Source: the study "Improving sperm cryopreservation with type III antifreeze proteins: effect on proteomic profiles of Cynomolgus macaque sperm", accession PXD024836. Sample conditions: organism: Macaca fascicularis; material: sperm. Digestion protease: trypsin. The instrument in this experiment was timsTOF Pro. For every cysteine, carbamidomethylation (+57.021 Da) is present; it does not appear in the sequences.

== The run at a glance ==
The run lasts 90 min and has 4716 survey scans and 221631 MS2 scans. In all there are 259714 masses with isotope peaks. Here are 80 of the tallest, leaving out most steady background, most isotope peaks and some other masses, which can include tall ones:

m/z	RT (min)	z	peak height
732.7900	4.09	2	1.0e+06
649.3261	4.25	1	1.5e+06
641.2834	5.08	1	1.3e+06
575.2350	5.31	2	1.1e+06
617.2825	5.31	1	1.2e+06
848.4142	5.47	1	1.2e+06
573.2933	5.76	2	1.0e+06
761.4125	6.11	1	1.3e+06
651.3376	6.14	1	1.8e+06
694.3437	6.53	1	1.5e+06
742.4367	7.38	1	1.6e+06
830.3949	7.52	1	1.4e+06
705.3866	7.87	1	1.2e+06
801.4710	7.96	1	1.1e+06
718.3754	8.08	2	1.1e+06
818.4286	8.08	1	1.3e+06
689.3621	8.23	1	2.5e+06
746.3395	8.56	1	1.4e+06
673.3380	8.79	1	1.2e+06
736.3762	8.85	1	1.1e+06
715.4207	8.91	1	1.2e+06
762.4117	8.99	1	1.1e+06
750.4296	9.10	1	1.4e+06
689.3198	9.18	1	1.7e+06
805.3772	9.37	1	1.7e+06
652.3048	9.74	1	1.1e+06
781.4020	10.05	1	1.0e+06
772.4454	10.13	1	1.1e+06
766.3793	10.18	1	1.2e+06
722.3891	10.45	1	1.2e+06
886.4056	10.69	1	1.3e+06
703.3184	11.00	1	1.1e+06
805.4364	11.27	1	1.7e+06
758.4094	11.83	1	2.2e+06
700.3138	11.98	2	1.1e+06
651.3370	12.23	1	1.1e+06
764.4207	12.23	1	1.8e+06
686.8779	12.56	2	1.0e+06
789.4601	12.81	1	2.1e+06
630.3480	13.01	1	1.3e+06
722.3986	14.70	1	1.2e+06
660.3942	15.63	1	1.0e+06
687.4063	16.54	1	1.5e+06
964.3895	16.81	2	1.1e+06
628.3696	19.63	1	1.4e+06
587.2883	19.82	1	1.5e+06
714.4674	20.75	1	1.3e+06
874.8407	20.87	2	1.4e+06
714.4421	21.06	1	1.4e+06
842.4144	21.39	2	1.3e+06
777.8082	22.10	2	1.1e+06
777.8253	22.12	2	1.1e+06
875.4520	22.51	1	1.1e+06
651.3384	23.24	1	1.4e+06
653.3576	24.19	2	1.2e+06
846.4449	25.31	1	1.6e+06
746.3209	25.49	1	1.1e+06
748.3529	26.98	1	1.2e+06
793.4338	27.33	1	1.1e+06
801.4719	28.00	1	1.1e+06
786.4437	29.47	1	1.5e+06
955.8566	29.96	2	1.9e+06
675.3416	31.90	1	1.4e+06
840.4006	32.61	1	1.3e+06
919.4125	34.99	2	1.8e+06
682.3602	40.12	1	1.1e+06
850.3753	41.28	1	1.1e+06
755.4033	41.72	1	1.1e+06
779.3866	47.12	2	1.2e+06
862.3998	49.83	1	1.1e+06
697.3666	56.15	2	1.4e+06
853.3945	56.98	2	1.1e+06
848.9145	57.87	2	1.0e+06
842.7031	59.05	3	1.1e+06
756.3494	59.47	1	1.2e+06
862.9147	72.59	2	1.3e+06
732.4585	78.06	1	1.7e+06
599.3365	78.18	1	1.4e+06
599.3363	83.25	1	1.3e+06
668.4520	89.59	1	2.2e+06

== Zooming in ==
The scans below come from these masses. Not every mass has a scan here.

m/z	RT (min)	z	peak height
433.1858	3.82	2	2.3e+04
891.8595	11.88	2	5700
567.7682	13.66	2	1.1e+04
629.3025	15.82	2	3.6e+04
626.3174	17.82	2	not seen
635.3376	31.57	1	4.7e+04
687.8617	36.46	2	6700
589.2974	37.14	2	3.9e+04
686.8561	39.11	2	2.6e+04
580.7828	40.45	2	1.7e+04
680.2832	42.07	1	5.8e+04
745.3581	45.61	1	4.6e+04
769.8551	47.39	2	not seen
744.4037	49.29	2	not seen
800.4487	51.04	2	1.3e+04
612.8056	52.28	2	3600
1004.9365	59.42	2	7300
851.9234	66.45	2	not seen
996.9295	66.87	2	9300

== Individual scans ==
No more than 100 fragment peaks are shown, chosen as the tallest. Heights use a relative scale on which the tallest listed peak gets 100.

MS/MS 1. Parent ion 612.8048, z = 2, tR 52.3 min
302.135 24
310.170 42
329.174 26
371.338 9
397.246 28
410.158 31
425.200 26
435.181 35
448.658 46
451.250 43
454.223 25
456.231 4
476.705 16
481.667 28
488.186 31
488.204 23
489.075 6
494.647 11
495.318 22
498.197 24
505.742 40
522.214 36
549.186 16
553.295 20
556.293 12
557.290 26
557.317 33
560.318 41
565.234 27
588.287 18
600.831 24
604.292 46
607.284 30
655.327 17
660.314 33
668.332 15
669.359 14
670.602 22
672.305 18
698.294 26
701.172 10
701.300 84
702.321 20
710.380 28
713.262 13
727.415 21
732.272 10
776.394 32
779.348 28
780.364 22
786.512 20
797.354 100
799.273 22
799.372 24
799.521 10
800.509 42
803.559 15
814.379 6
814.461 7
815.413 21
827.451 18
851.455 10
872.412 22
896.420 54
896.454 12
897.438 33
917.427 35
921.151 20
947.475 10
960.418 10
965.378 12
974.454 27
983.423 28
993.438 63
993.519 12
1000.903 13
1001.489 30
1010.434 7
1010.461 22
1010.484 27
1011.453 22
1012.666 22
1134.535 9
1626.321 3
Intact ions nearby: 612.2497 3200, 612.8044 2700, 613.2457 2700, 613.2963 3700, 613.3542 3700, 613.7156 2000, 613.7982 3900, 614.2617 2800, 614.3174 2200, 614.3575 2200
Candidate sequences:
- TLNVEDKDYK 0.99
Identified fragments:
  797.354 y_6
  993.438 y_8-NH3
  896.420 y_7
  604.292 prec-NH3++
  310.170 y_2
  505.742 y_8++
  522.214 int DKDY
  897.438 b_8-H2O
  779.348 y_6-H2O
  1010.484 y_8
  329.174 b_3
  557.290 b_5
  425.200 y_3
  553.295 y_4
  672.305 b_6
  668.332 y_5

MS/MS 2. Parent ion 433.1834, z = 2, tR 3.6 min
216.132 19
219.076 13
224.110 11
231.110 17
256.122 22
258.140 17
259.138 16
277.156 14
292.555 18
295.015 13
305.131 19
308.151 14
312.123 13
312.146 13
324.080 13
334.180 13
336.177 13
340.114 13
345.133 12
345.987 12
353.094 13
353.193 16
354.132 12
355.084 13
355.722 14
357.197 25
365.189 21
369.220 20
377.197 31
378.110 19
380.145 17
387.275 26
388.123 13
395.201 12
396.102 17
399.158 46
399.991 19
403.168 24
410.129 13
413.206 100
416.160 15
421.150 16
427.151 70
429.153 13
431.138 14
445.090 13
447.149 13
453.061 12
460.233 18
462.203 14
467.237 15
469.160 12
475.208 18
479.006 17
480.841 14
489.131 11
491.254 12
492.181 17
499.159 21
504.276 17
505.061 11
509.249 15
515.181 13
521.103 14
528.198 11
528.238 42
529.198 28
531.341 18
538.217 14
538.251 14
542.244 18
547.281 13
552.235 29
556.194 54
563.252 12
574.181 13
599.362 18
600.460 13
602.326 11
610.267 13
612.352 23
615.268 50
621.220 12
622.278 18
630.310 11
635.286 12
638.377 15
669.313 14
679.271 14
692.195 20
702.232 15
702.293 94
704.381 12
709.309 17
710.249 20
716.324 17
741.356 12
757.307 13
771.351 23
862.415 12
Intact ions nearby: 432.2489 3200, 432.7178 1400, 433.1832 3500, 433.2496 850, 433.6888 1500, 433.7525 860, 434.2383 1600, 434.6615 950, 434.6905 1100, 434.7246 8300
Candidate sequences:
- YSSDHEK 0.95
Identified fragments:
  413.206 y_3
  702.293 y_6
  615.268 y_5
  528.238 y_4
  258.140 y_2-H2O
  395.201 y_3-H2O

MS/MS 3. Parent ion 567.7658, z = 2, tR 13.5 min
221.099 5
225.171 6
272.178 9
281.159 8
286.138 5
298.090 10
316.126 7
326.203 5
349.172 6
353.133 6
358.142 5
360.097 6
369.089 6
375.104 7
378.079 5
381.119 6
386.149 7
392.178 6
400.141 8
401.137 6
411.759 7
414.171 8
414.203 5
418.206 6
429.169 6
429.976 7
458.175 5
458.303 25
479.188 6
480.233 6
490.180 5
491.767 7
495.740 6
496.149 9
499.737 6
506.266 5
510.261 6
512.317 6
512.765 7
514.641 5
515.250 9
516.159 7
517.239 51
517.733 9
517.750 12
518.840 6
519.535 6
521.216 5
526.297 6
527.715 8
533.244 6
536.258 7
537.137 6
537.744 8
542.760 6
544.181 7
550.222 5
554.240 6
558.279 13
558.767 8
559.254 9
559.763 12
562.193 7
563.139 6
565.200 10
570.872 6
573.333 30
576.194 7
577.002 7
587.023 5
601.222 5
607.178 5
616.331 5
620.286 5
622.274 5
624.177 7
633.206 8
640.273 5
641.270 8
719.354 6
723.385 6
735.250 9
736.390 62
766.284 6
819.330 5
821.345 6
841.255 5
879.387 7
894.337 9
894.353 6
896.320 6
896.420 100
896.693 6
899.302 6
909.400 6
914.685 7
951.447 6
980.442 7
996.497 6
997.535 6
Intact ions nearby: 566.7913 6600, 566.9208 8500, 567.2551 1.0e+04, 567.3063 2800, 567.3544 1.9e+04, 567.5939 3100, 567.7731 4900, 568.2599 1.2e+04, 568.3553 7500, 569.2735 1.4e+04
Candidate sequences:
- THCYDGLLR 0.99
Identified fragments:
  896.420 y_7
  736.390 y_6
  517.239 y_8++
  573.333 y_5
  458.303 y_4
  559.254 prec-NH3++
  879.387 y_7-NH3
  221.099 b_2-H2O
  286.138 int DGL

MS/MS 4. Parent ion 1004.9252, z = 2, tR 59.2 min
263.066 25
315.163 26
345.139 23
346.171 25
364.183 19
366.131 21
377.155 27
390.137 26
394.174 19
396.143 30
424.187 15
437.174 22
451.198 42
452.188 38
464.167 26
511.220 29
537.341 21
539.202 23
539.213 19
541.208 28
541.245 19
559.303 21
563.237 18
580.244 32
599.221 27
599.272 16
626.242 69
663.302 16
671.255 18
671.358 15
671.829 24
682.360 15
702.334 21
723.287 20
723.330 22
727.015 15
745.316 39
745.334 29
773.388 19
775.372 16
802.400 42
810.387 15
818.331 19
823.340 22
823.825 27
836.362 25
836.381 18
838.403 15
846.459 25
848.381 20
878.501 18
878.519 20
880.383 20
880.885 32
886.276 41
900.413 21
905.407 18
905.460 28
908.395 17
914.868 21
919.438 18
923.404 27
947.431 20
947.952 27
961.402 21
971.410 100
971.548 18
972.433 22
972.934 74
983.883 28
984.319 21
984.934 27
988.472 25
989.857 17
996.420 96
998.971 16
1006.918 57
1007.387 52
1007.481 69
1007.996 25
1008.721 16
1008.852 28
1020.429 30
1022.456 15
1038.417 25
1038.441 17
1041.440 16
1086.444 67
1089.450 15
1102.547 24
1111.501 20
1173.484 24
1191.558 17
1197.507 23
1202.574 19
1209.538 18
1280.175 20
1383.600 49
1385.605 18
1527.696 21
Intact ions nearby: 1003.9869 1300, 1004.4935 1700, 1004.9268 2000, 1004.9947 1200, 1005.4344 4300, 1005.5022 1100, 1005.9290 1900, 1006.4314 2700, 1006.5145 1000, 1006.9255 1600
Candidate sequences:
- SYLM(+15.99)DPISDPEFFGSCK 0.99
Identified fragments:
  971.410 y_8
  996.420 prec-NH3++
  972.934 prec-CH4SO++
  626.242 b_5
  1086.444 y_9
  1383.600 y_12
  451.198 y_4
  580.244 y_5-H2O
  1020.429 b_9-H2O
  511.220 b_4
  745.334 y_6
  923.404 b_8
  377.155 y_3-NH3
  346.171 b_3-H2O
  1173.484 y_10
  823.340 y_14++
  961.402 y_16++
  723.287 b_6
  364.183 b_3
  394.174 y_3
  539.213 int YLM(+15.99)D
  836.381 b_7
  905.407 b_8-H2O
  1038.441 b_9
  424.187 int YLM(+15.99)

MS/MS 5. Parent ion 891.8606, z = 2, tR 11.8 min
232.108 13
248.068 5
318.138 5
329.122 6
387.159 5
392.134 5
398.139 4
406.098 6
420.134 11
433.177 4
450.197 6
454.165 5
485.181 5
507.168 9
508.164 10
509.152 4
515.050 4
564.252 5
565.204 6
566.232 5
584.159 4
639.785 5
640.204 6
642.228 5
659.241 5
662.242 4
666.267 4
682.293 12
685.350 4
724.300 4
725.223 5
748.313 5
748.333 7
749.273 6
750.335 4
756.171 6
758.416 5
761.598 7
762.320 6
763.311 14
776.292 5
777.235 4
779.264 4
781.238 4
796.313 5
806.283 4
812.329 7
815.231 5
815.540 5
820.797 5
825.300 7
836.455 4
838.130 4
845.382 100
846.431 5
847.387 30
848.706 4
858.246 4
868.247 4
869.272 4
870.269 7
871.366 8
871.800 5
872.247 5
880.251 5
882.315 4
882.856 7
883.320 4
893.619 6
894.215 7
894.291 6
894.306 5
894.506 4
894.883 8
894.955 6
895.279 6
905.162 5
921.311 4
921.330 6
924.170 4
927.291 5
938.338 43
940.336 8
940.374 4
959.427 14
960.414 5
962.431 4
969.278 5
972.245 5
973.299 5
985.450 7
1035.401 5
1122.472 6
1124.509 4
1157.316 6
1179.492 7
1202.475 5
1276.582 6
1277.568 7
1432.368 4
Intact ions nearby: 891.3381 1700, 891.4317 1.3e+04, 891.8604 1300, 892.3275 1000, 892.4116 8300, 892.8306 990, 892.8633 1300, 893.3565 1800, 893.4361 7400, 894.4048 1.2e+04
Candidate sequences:
- CVCSPGYNPPSCQTR 0.99
Identified fragments:
  845.382 y_7
  938.338 b_8
  959.427 y_8
  232.108 a_2
  682.293 y_12++
  420.134 b_3
  507.168 b_4
  748.333 y_6
  882.856 prec-H2O++
  1179.492 y_10
  762.320 y_13++
  1276.582 y_11
  921.330 b_8-NH3
  1122.472 y_9
  1202.475 b_11-NH3
  564.252 y_4
  392.134 a_3
  1035.401 b_9
  806.283 b_7-H2O

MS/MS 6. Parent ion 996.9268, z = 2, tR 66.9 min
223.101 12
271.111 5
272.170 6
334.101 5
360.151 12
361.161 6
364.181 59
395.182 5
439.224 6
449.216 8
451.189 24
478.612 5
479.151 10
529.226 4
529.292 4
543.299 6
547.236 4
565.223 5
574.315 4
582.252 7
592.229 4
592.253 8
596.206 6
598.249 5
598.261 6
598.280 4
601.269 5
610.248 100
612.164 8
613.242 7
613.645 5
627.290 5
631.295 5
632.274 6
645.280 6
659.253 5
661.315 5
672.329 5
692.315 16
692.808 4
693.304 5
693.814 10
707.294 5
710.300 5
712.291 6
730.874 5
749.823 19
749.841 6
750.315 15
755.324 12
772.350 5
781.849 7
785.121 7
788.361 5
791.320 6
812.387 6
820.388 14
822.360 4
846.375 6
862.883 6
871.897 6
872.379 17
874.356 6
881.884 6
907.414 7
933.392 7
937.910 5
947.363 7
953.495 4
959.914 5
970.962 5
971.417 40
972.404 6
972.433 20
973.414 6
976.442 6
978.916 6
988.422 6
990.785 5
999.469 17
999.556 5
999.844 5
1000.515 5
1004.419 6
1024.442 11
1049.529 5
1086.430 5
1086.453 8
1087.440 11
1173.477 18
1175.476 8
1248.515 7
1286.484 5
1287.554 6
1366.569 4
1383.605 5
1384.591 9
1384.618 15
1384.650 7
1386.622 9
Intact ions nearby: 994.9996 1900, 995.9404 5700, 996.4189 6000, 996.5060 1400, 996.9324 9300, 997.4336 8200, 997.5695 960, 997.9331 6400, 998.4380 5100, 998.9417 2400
Relative to scan 4, the neutral mass is about 16.00 Da lighter. Shared peaks include scan 4's b_3, y_4, y_8, y_9, y_10 and y_12. Shifted by that mass: scan 4's b_5 to 610.248, b_6 to 707.294, b_7 to 820.388, b_8 to 907.414.
Candidate sequences:
- SYLMDPISDPEFFGSCK 0.99
Identified fragments:
  610.248 b_5
  364.181 b_3
  971.417 y_8
  451.189 y_4
  749.823 y_13++
  1173.477 y_10
  692.315 y_12++
  820.388 b_7
  592.253 b_5-H2O
  1086.453 y_9
  582.252 a_5
  907.414 b_8
  1248.515 b_11
  874.356 y_7
  988.422 prec-NH3++
  1004.419 b_9-H2O
  871.897 y_15++
  862.883 y_15-H2O++
  598.261 y_5
  1383.605 y_12
  707.294 b_6
  1366.569 y_12-NH3

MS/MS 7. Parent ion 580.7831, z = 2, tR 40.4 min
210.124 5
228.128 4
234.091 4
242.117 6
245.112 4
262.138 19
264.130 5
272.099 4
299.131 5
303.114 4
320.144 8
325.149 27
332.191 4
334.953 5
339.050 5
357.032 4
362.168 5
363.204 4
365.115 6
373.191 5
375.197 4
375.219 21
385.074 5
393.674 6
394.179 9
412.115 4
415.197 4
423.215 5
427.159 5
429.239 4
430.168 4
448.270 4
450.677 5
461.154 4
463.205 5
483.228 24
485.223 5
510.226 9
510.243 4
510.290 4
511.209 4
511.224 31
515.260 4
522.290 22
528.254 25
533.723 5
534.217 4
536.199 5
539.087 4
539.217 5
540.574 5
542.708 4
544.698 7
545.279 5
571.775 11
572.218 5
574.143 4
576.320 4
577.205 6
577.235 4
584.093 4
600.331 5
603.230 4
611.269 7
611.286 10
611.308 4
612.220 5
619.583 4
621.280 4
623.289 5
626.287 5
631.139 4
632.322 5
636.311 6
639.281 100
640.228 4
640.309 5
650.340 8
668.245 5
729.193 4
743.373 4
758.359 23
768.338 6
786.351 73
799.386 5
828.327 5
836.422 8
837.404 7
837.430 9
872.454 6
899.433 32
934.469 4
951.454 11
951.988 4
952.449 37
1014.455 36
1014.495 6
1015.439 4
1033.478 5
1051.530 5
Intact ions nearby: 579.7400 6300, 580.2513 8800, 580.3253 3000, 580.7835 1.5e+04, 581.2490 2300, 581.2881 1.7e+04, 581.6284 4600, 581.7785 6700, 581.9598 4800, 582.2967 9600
Candidate sequences:
- (-17.03)-QVNWQFIDK 0.98
Identified fragments:
  639.281 b_5
  786.351 b_6
  1014.455 b_8
  899.433 b_7
  511.224 b_4
  325.149 b_3
  528.254 int VNWQ
  483.228 a_4
  758.359 a_6
  522.290 y_4
  375.219 y_3
  262.138 y_2
  571.775 prec-H2O++
  611.286 a_5
  650.340 y_5
  836.422 y_6
  768.338 b_6-H2O
  632.322 y_5-H2O
  621.280 b_5-H2O
  245.112 y_2-NH3

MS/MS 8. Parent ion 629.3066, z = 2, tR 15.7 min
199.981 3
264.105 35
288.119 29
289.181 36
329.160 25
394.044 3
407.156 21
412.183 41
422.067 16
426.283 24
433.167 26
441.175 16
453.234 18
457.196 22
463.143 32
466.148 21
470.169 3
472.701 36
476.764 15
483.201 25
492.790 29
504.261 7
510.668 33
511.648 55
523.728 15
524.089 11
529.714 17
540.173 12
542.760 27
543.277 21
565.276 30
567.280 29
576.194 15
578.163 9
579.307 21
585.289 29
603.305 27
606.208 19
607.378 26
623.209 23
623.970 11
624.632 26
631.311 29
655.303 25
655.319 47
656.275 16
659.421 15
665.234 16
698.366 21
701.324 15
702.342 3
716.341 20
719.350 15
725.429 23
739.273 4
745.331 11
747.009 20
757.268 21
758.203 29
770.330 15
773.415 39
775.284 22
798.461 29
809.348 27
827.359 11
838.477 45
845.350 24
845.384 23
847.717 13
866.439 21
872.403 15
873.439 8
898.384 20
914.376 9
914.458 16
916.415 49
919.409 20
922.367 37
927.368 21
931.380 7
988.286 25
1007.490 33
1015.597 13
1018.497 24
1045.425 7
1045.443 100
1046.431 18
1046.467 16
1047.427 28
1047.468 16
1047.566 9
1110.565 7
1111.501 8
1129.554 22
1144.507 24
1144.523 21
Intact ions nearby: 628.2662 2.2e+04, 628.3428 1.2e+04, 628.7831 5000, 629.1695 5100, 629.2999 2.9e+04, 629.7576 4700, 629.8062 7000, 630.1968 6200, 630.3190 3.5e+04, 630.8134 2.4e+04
Candidate sequences:
- LVEAEMD(-18.01)GAAAAK 0.65
- LVEAE(-18.01)MDGAAAAK 0.15
Identified fragments (top candidate):
  1045.443 y_11
  916.415 y_10
  655.319 b_6-H2O
  289.181 y_3
  567.280 y_7-H2O
  585.289 y_7
  809.348 b_8-H2O
  845.384 y_9
  1144.523 y_12
  716.341 y_8
  898.384 b_9
  770.330 b_7
  827.359 b_8
  1111.501 b_12

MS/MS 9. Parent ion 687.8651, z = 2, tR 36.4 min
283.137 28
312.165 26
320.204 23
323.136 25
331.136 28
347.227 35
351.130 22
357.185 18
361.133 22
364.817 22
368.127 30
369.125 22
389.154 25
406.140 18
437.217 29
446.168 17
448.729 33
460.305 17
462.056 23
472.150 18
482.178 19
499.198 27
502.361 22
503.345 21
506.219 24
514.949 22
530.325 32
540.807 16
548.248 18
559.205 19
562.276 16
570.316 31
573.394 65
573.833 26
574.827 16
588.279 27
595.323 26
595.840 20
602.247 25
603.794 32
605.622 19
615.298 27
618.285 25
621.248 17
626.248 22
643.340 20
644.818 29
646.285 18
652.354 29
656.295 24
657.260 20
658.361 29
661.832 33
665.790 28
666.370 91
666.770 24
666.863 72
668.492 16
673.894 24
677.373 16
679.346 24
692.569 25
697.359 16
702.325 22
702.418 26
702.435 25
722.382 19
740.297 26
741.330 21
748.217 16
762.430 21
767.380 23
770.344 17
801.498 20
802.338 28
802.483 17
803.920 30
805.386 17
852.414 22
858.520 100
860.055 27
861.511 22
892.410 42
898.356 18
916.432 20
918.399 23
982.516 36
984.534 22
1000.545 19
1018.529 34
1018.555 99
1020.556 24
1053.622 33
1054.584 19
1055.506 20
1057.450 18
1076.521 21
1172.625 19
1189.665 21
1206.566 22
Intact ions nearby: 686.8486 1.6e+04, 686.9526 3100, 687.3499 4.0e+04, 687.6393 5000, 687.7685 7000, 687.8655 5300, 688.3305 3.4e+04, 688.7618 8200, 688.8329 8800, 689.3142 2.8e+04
Candidate sequences:
- GQK(+43.01)CGVEIISLK 0.90
Identified fragments:
  858.520 y_8
  1018.555 y_9
  573.394 y_5
  347.227 y_3
  802.338 b_7
  499.198 b_4-H2O
  595.323 y_10++
  702.435 y_6
  679.346 prec-NH3++
  1189.665 y_10
  801.498 y_7
  1000.545 y_9-H2O
  1172.625 y_10-NH3
  357.185 b_3
  460.305 y_4

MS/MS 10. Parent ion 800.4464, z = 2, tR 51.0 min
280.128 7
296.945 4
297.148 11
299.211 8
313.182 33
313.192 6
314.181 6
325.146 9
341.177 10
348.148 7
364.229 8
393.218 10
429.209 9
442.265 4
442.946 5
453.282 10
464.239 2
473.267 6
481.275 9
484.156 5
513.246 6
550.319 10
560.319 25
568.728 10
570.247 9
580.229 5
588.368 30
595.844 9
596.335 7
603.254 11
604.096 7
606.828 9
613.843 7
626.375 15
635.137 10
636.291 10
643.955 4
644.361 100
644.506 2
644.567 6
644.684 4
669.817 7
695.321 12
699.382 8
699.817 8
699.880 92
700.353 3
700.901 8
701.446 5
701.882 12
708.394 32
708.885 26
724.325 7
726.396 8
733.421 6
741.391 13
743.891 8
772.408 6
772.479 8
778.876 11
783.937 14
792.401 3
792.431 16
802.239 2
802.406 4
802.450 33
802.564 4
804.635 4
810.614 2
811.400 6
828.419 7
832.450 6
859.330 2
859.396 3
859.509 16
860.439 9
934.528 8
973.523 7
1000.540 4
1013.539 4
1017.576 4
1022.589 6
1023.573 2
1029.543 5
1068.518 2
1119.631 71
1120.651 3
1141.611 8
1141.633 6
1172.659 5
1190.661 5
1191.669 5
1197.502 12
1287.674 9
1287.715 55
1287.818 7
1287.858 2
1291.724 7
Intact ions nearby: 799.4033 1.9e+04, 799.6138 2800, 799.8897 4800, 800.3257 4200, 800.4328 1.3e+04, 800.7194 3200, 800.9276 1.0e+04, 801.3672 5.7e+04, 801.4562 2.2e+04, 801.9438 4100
Candidate sequences:
- LAQPAPYSAIKEAIK 0.99
Identified fragments:
  644.361 y_12++
  699.880 y_13-NH3++
  1119.631 y_10
  1287.715 y_12
  708.394 y_13++
  588.368 y_5
  560.319 y_10++
  859.509 y_8
  741.391 b_7
  393.218 b_4-NH3
  453.282 a_5
  595.844 y_11++
  481.275 b_5
  429.209 int PAPY
  699.382 y_13-H2O++
  772.479 y_7
  828.419 b_8
  1022.589 y_9
  313.192 b_3
  811.400 b_8-NH3
  701.446 y_6
  1191.669 y_11 iso1
  1172.659 y_11-H2O
  1190.661 y_11
  442.265 y_4-H2O
  464.239 b_5-NH3

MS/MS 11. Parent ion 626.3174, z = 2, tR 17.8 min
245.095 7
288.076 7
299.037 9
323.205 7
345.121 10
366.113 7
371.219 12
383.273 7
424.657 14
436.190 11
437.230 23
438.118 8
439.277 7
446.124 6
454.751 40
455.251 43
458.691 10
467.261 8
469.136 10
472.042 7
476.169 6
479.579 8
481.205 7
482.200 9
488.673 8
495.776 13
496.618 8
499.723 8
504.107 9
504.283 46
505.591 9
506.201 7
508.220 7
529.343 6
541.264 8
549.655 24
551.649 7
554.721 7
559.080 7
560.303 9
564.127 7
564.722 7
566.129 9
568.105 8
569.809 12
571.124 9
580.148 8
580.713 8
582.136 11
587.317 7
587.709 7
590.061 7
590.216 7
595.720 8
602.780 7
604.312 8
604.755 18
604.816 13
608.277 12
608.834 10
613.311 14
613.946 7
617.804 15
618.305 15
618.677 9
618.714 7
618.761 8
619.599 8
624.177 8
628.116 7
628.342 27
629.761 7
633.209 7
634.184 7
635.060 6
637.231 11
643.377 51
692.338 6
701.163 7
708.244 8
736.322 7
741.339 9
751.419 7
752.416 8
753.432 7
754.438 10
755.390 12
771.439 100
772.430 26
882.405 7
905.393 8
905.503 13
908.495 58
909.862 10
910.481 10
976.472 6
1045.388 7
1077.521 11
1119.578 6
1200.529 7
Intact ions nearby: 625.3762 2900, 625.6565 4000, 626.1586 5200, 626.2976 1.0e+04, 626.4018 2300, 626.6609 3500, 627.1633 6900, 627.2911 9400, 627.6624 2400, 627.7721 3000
Candidate sequences:
- DEVHQNQILR 0.99
Identified fragments:
  771.439 y_6
  908.495 y_7
  643.377 y_5
  504.283 y_8++
  455.251 y_7++ iso1
  454.751 y_7++
  618.305 prec-NH3++ iso1
  617.804 prec-NH3++
  495.776 y_8-NH3++
  1077.521 b_9
  508.220 int HQNQ
  481.205 b_4
  383.273 y_3-H2O
  529.343 y_4
  1119.578 y_9-NH3

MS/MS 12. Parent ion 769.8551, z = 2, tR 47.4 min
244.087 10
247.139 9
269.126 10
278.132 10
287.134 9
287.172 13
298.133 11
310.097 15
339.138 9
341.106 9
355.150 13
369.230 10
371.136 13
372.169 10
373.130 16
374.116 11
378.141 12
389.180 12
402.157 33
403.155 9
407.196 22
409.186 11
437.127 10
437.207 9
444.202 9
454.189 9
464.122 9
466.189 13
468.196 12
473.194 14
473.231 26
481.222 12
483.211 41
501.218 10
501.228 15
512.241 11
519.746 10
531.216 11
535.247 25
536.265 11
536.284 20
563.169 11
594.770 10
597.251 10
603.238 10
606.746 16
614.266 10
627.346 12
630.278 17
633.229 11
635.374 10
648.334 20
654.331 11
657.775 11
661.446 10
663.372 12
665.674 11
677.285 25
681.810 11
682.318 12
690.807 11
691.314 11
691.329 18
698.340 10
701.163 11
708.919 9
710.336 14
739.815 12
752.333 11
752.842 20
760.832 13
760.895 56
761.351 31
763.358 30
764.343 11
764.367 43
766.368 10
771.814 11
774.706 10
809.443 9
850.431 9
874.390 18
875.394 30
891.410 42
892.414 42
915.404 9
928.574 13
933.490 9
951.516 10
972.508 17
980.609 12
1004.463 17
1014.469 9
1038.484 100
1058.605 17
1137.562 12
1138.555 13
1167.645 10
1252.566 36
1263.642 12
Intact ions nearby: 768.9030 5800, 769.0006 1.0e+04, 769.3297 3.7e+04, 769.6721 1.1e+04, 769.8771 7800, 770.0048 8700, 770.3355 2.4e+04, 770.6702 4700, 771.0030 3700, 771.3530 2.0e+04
Candidate sequences:
- GTQDVFQDIQEMK 0.99
Identified fragments:
  1038.484 y_8
  892.414 y_7 iso1
  891.410 y_7
  483.211 b_5-H2O
  1252.566 y_10
  402.157 b_4
  761.351 prec-NH3++
  763.358 y_6
  473.231 a_5
  535.247 y_4
  407.196 y_3
  648.334 y_5
  874.390 y_7-NH3
  630.278 b_6-H2O
  1004.463 b_9
  501.228 b_5
  1138.555 y_9 iso1
  1137.562 y_9
  389.180 y_3-H2O
  682.318 y_11-NH3++
  681.810 y_11-H2O++
  519.746 y_8++
  269.126 b_3-H2O
  287.134 b_3
  437.207 y_7-H2O++
  444.202 int TQDV

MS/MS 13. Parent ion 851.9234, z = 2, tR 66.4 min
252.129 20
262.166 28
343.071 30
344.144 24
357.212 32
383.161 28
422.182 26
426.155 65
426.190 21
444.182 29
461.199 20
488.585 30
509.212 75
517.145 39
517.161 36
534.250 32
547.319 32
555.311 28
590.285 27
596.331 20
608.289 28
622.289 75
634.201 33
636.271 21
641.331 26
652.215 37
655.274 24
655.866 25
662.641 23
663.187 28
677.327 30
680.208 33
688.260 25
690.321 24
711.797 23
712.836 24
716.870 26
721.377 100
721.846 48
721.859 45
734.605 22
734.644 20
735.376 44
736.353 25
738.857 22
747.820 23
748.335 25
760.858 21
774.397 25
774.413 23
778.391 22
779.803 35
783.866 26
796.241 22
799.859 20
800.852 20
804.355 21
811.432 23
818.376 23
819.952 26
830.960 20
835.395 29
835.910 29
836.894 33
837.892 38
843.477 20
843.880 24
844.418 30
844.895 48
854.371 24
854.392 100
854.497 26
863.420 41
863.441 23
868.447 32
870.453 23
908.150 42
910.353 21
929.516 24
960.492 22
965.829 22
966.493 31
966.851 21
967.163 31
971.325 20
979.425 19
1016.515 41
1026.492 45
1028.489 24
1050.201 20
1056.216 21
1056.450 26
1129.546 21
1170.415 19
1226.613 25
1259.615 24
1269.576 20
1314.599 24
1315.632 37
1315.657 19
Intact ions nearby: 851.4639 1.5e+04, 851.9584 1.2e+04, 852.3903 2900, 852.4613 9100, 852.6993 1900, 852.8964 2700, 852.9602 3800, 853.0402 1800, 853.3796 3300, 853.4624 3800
Candidate sequences:
- FLQGQNFFLQEFGK 0.70
Identified fragments:
  721.377 y_6
  721.859 y_12++
  868.447 y_7
  835.395 b_7
  608.289 y_5
  590.285 y_5-H2O
  712.836 y_12-H2O++
  818.376 b_7-NH3
  778.391 y_13++
  1129.546 y_9

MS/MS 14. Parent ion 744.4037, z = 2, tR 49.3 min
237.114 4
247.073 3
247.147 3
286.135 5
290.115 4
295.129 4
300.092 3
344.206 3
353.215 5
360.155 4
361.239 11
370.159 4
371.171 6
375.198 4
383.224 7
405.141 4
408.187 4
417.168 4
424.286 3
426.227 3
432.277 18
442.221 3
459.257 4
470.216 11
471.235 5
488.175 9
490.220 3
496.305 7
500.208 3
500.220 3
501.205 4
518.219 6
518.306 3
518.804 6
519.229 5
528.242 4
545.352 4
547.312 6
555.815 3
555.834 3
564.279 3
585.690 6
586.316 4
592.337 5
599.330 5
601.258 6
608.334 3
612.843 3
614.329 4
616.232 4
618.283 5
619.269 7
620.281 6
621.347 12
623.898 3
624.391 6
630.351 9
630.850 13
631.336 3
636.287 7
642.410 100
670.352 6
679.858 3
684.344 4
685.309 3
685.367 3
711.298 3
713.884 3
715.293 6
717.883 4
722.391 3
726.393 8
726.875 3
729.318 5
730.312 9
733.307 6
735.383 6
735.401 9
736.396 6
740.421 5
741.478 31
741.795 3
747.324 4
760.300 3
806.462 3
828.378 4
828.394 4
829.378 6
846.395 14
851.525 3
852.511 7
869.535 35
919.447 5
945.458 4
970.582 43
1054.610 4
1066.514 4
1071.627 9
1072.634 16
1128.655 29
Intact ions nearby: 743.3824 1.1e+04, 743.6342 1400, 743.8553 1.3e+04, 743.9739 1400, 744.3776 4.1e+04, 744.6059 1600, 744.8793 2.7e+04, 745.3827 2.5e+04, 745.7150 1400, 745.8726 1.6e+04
Candidate sequences:
- LDMGTTQVPLATLK 0.99
Identified fragments:
  642.410 y_6
  970.582 y_9
  869.535 y_8
  741.478 y_7
  1128.655 y_11
  432.277 y_4
  846.395 b_8
  630.850 y_12++ iso1
  621.347 y_12-H2O++
  361.239 y_3
  630.351 y_12++
  1071.627 y_10
  735.401 prec-H2O++
  383.224 int PLAT
  619.269 b_6
  852.511 y_8-NH3
  496.305 int PLATL
  518.219 b_5
  601.258 b_6-H2O
  729.318 b_7-H2O
  360.155 b_3
  405.141 int DMGT
  747.324 b_7
  290.115 int MGT
  1054.610 y_10-NH3
  828.378 b_8-H2O
  247.073 int DM
  851.525 y_8-H2O
  426.227 int TQVP
  500.208 b_5-H2O

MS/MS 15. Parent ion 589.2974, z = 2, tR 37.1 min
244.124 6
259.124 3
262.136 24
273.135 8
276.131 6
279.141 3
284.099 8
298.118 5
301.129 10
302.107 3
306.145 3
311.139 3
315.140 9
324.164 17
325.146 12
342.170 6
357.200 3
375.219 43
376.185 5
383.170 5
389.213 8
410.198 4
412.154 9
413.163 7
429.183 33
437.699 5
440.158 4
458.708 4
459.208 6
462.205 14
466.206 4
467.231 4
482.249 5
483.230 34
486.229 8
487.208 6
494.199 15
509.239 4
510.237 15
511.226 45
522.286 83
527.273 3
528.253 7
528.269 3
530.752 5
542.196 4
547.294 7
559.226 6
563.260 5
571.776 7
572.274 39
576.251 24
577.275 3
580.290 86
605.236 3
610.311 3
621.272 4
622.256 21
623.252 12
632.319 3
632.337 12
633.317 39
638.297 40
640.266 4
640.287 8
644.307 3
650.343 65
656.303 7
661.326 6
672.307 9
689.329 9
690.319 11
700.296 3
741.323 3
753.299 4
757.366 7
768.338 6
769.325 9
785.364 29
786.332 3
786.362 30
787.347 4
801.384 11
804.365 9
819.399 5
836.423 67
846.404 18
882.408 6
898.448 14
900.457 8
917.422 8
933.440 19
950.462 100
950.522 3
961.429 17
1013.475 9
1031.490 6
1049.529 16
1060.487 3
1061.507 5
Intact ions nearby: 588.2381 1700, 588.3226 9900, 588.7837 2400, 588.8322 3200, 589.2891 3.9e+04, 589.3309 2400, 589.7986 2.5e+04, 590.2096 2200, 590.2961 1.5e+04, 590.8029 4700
Against scan 7, this peptide measures about 17.03 Da heavier. The peaks in common include scan 7's y_2, y_3, y_4, y_5 and y_6. Moved by the same mass: that scan's b_3 to 342.170, b_4 to 528.253, b_5 to 656.303, b_8 to 1031.490.
Candidate sequences:
- QVNWQFIDK 0.99
Identified fragments:
  950.462 y_7
  580.290 prec-H2O++
  522.286 y_4
  836.423 y_6
  650.343 y_5
  511.226 b_4-NH3
  375.219 y_3
  638.297 b_5-H2O
  633.317 y_5-NH3
  429.183 int NWQ
  785.364 b_6-H2O
  576.251 int NWQF
  262.136 y_2
  933.440 y_7-NH3
  324.164 b_3-H2O
  1049.529 y_8
  510.237 b_4-H2O
  898.448 b_7-H2O
  462.205 int WQF
  325.146 b_3-NH3
  632.337 y_5-H2O
  315.140 int WQ
  1013.475 b_8-H2O
  389.213 int QFI
  656.303 b_5
  528.253 b_4
  276.131 int QF
  342.170 b_3
  244.124 y_2-H2O
  1031.490 b_8
  819.399 y_6-NH3
  376.185 int FID
  410.198 y_6-NH3++

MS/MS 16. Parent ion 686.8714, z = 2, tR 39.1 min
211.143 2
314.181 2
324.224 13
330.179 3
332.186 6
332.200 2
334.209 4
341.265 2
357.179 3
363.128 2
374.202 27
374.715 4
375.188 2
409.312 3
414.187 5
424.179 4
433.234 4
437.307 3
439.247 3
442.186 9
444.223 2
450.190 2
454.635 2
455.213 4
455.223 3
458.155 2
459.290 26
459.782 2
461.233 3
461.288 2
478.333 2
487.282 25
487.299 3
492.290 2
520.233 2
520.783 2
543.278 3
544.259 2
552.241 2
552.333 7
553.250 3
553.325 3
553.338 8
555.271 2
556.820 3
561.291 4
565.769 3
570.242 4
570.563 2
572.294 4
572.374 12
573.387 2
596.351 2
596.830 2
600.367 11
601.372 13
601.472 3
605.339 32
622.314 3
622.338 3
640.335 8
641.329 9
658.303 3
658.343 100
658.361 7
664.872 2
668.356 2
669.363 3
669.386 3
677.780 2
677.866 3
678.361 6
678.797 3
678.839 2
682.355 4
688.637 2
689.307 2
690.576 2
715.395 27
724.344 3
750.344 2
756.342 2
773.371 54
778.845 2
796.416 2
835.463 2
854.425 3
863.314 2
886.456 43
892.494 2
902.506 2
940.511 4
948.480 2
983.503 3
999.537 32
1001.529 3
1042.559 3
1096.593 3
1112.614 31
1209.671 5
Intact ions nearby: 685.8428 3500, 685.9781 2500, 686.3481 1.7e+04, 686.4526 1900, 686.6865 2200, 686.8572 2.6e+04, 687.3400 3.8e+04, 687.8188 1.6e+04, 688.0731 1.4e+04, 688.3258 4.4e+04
Candidate sequences:
- YPLLIDPQTQGK 0.99
Identified fragments:
  658.343 y_6
  773.371 y_7
  886.456 y_8
  999.537 y_9
  605.339 y_11++
  1112.614 y_10
  374.202 b_3
  715.395 b_6
  459.290 a_4
  487.282 b_4
  324.224 int PLL
  572.374 a_5
  600.367 b_5
  641.329 y_6-NH3
  442.186 int DPQT
  640.335 y_6-H2O
  552.333 int PLLID
  332.186 y_3
  678.361 prec-NH3++
  1209.671 y_11
  433.234 y_4
  561.291 y_5
  940.511 b_8
  437.307 int PLLI
  543.278 y_5-H2O
  455.223 int PQTQ
  556.820 y_10++
  439.247 int LIDP
  677.866 prec-H2O++
  596.830 y_11-NH3++
  211.143 int PL
  314.181 y_3-H2O
  544.259 y_5-NH3
  756.342 y_7-NH3

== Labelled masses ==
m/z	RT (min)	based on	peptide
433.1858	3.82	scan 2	YSSDHEK
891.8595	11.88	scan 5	CVCSPGYNPPSCQTR
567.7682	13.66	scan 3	THCYDGLLR
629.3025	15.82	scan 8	LVEAEMD(-18.01)GAAAAK (uncertain)
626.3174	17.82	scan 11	DEVHQNQILR
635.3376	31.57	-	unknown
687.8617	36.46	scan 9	GQK(+43.01)CGVEIISLK
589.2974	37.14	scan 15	QVNWQFIDK
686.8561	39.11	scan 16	YPLLIDPQTQGK
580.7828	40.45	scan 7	(-17.03)-QVNWQFIDK
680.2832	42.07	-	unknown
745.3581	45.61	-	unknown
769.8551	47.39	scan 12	GTQDVFQDIQEMK
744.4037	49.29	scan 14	LDMGTTQVPLATLK
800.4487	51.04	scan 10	LAQPAPYSAIKEAIK
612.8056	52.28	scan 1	TLNVEDKDYK
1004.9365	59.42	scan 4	SYLM(+15.99)DPISDPEFFGSCK
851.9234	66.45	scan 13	FLQGQNFFLQEFGK (uncertain)
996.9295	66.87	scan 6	SYLMDPISDPEFFGSCK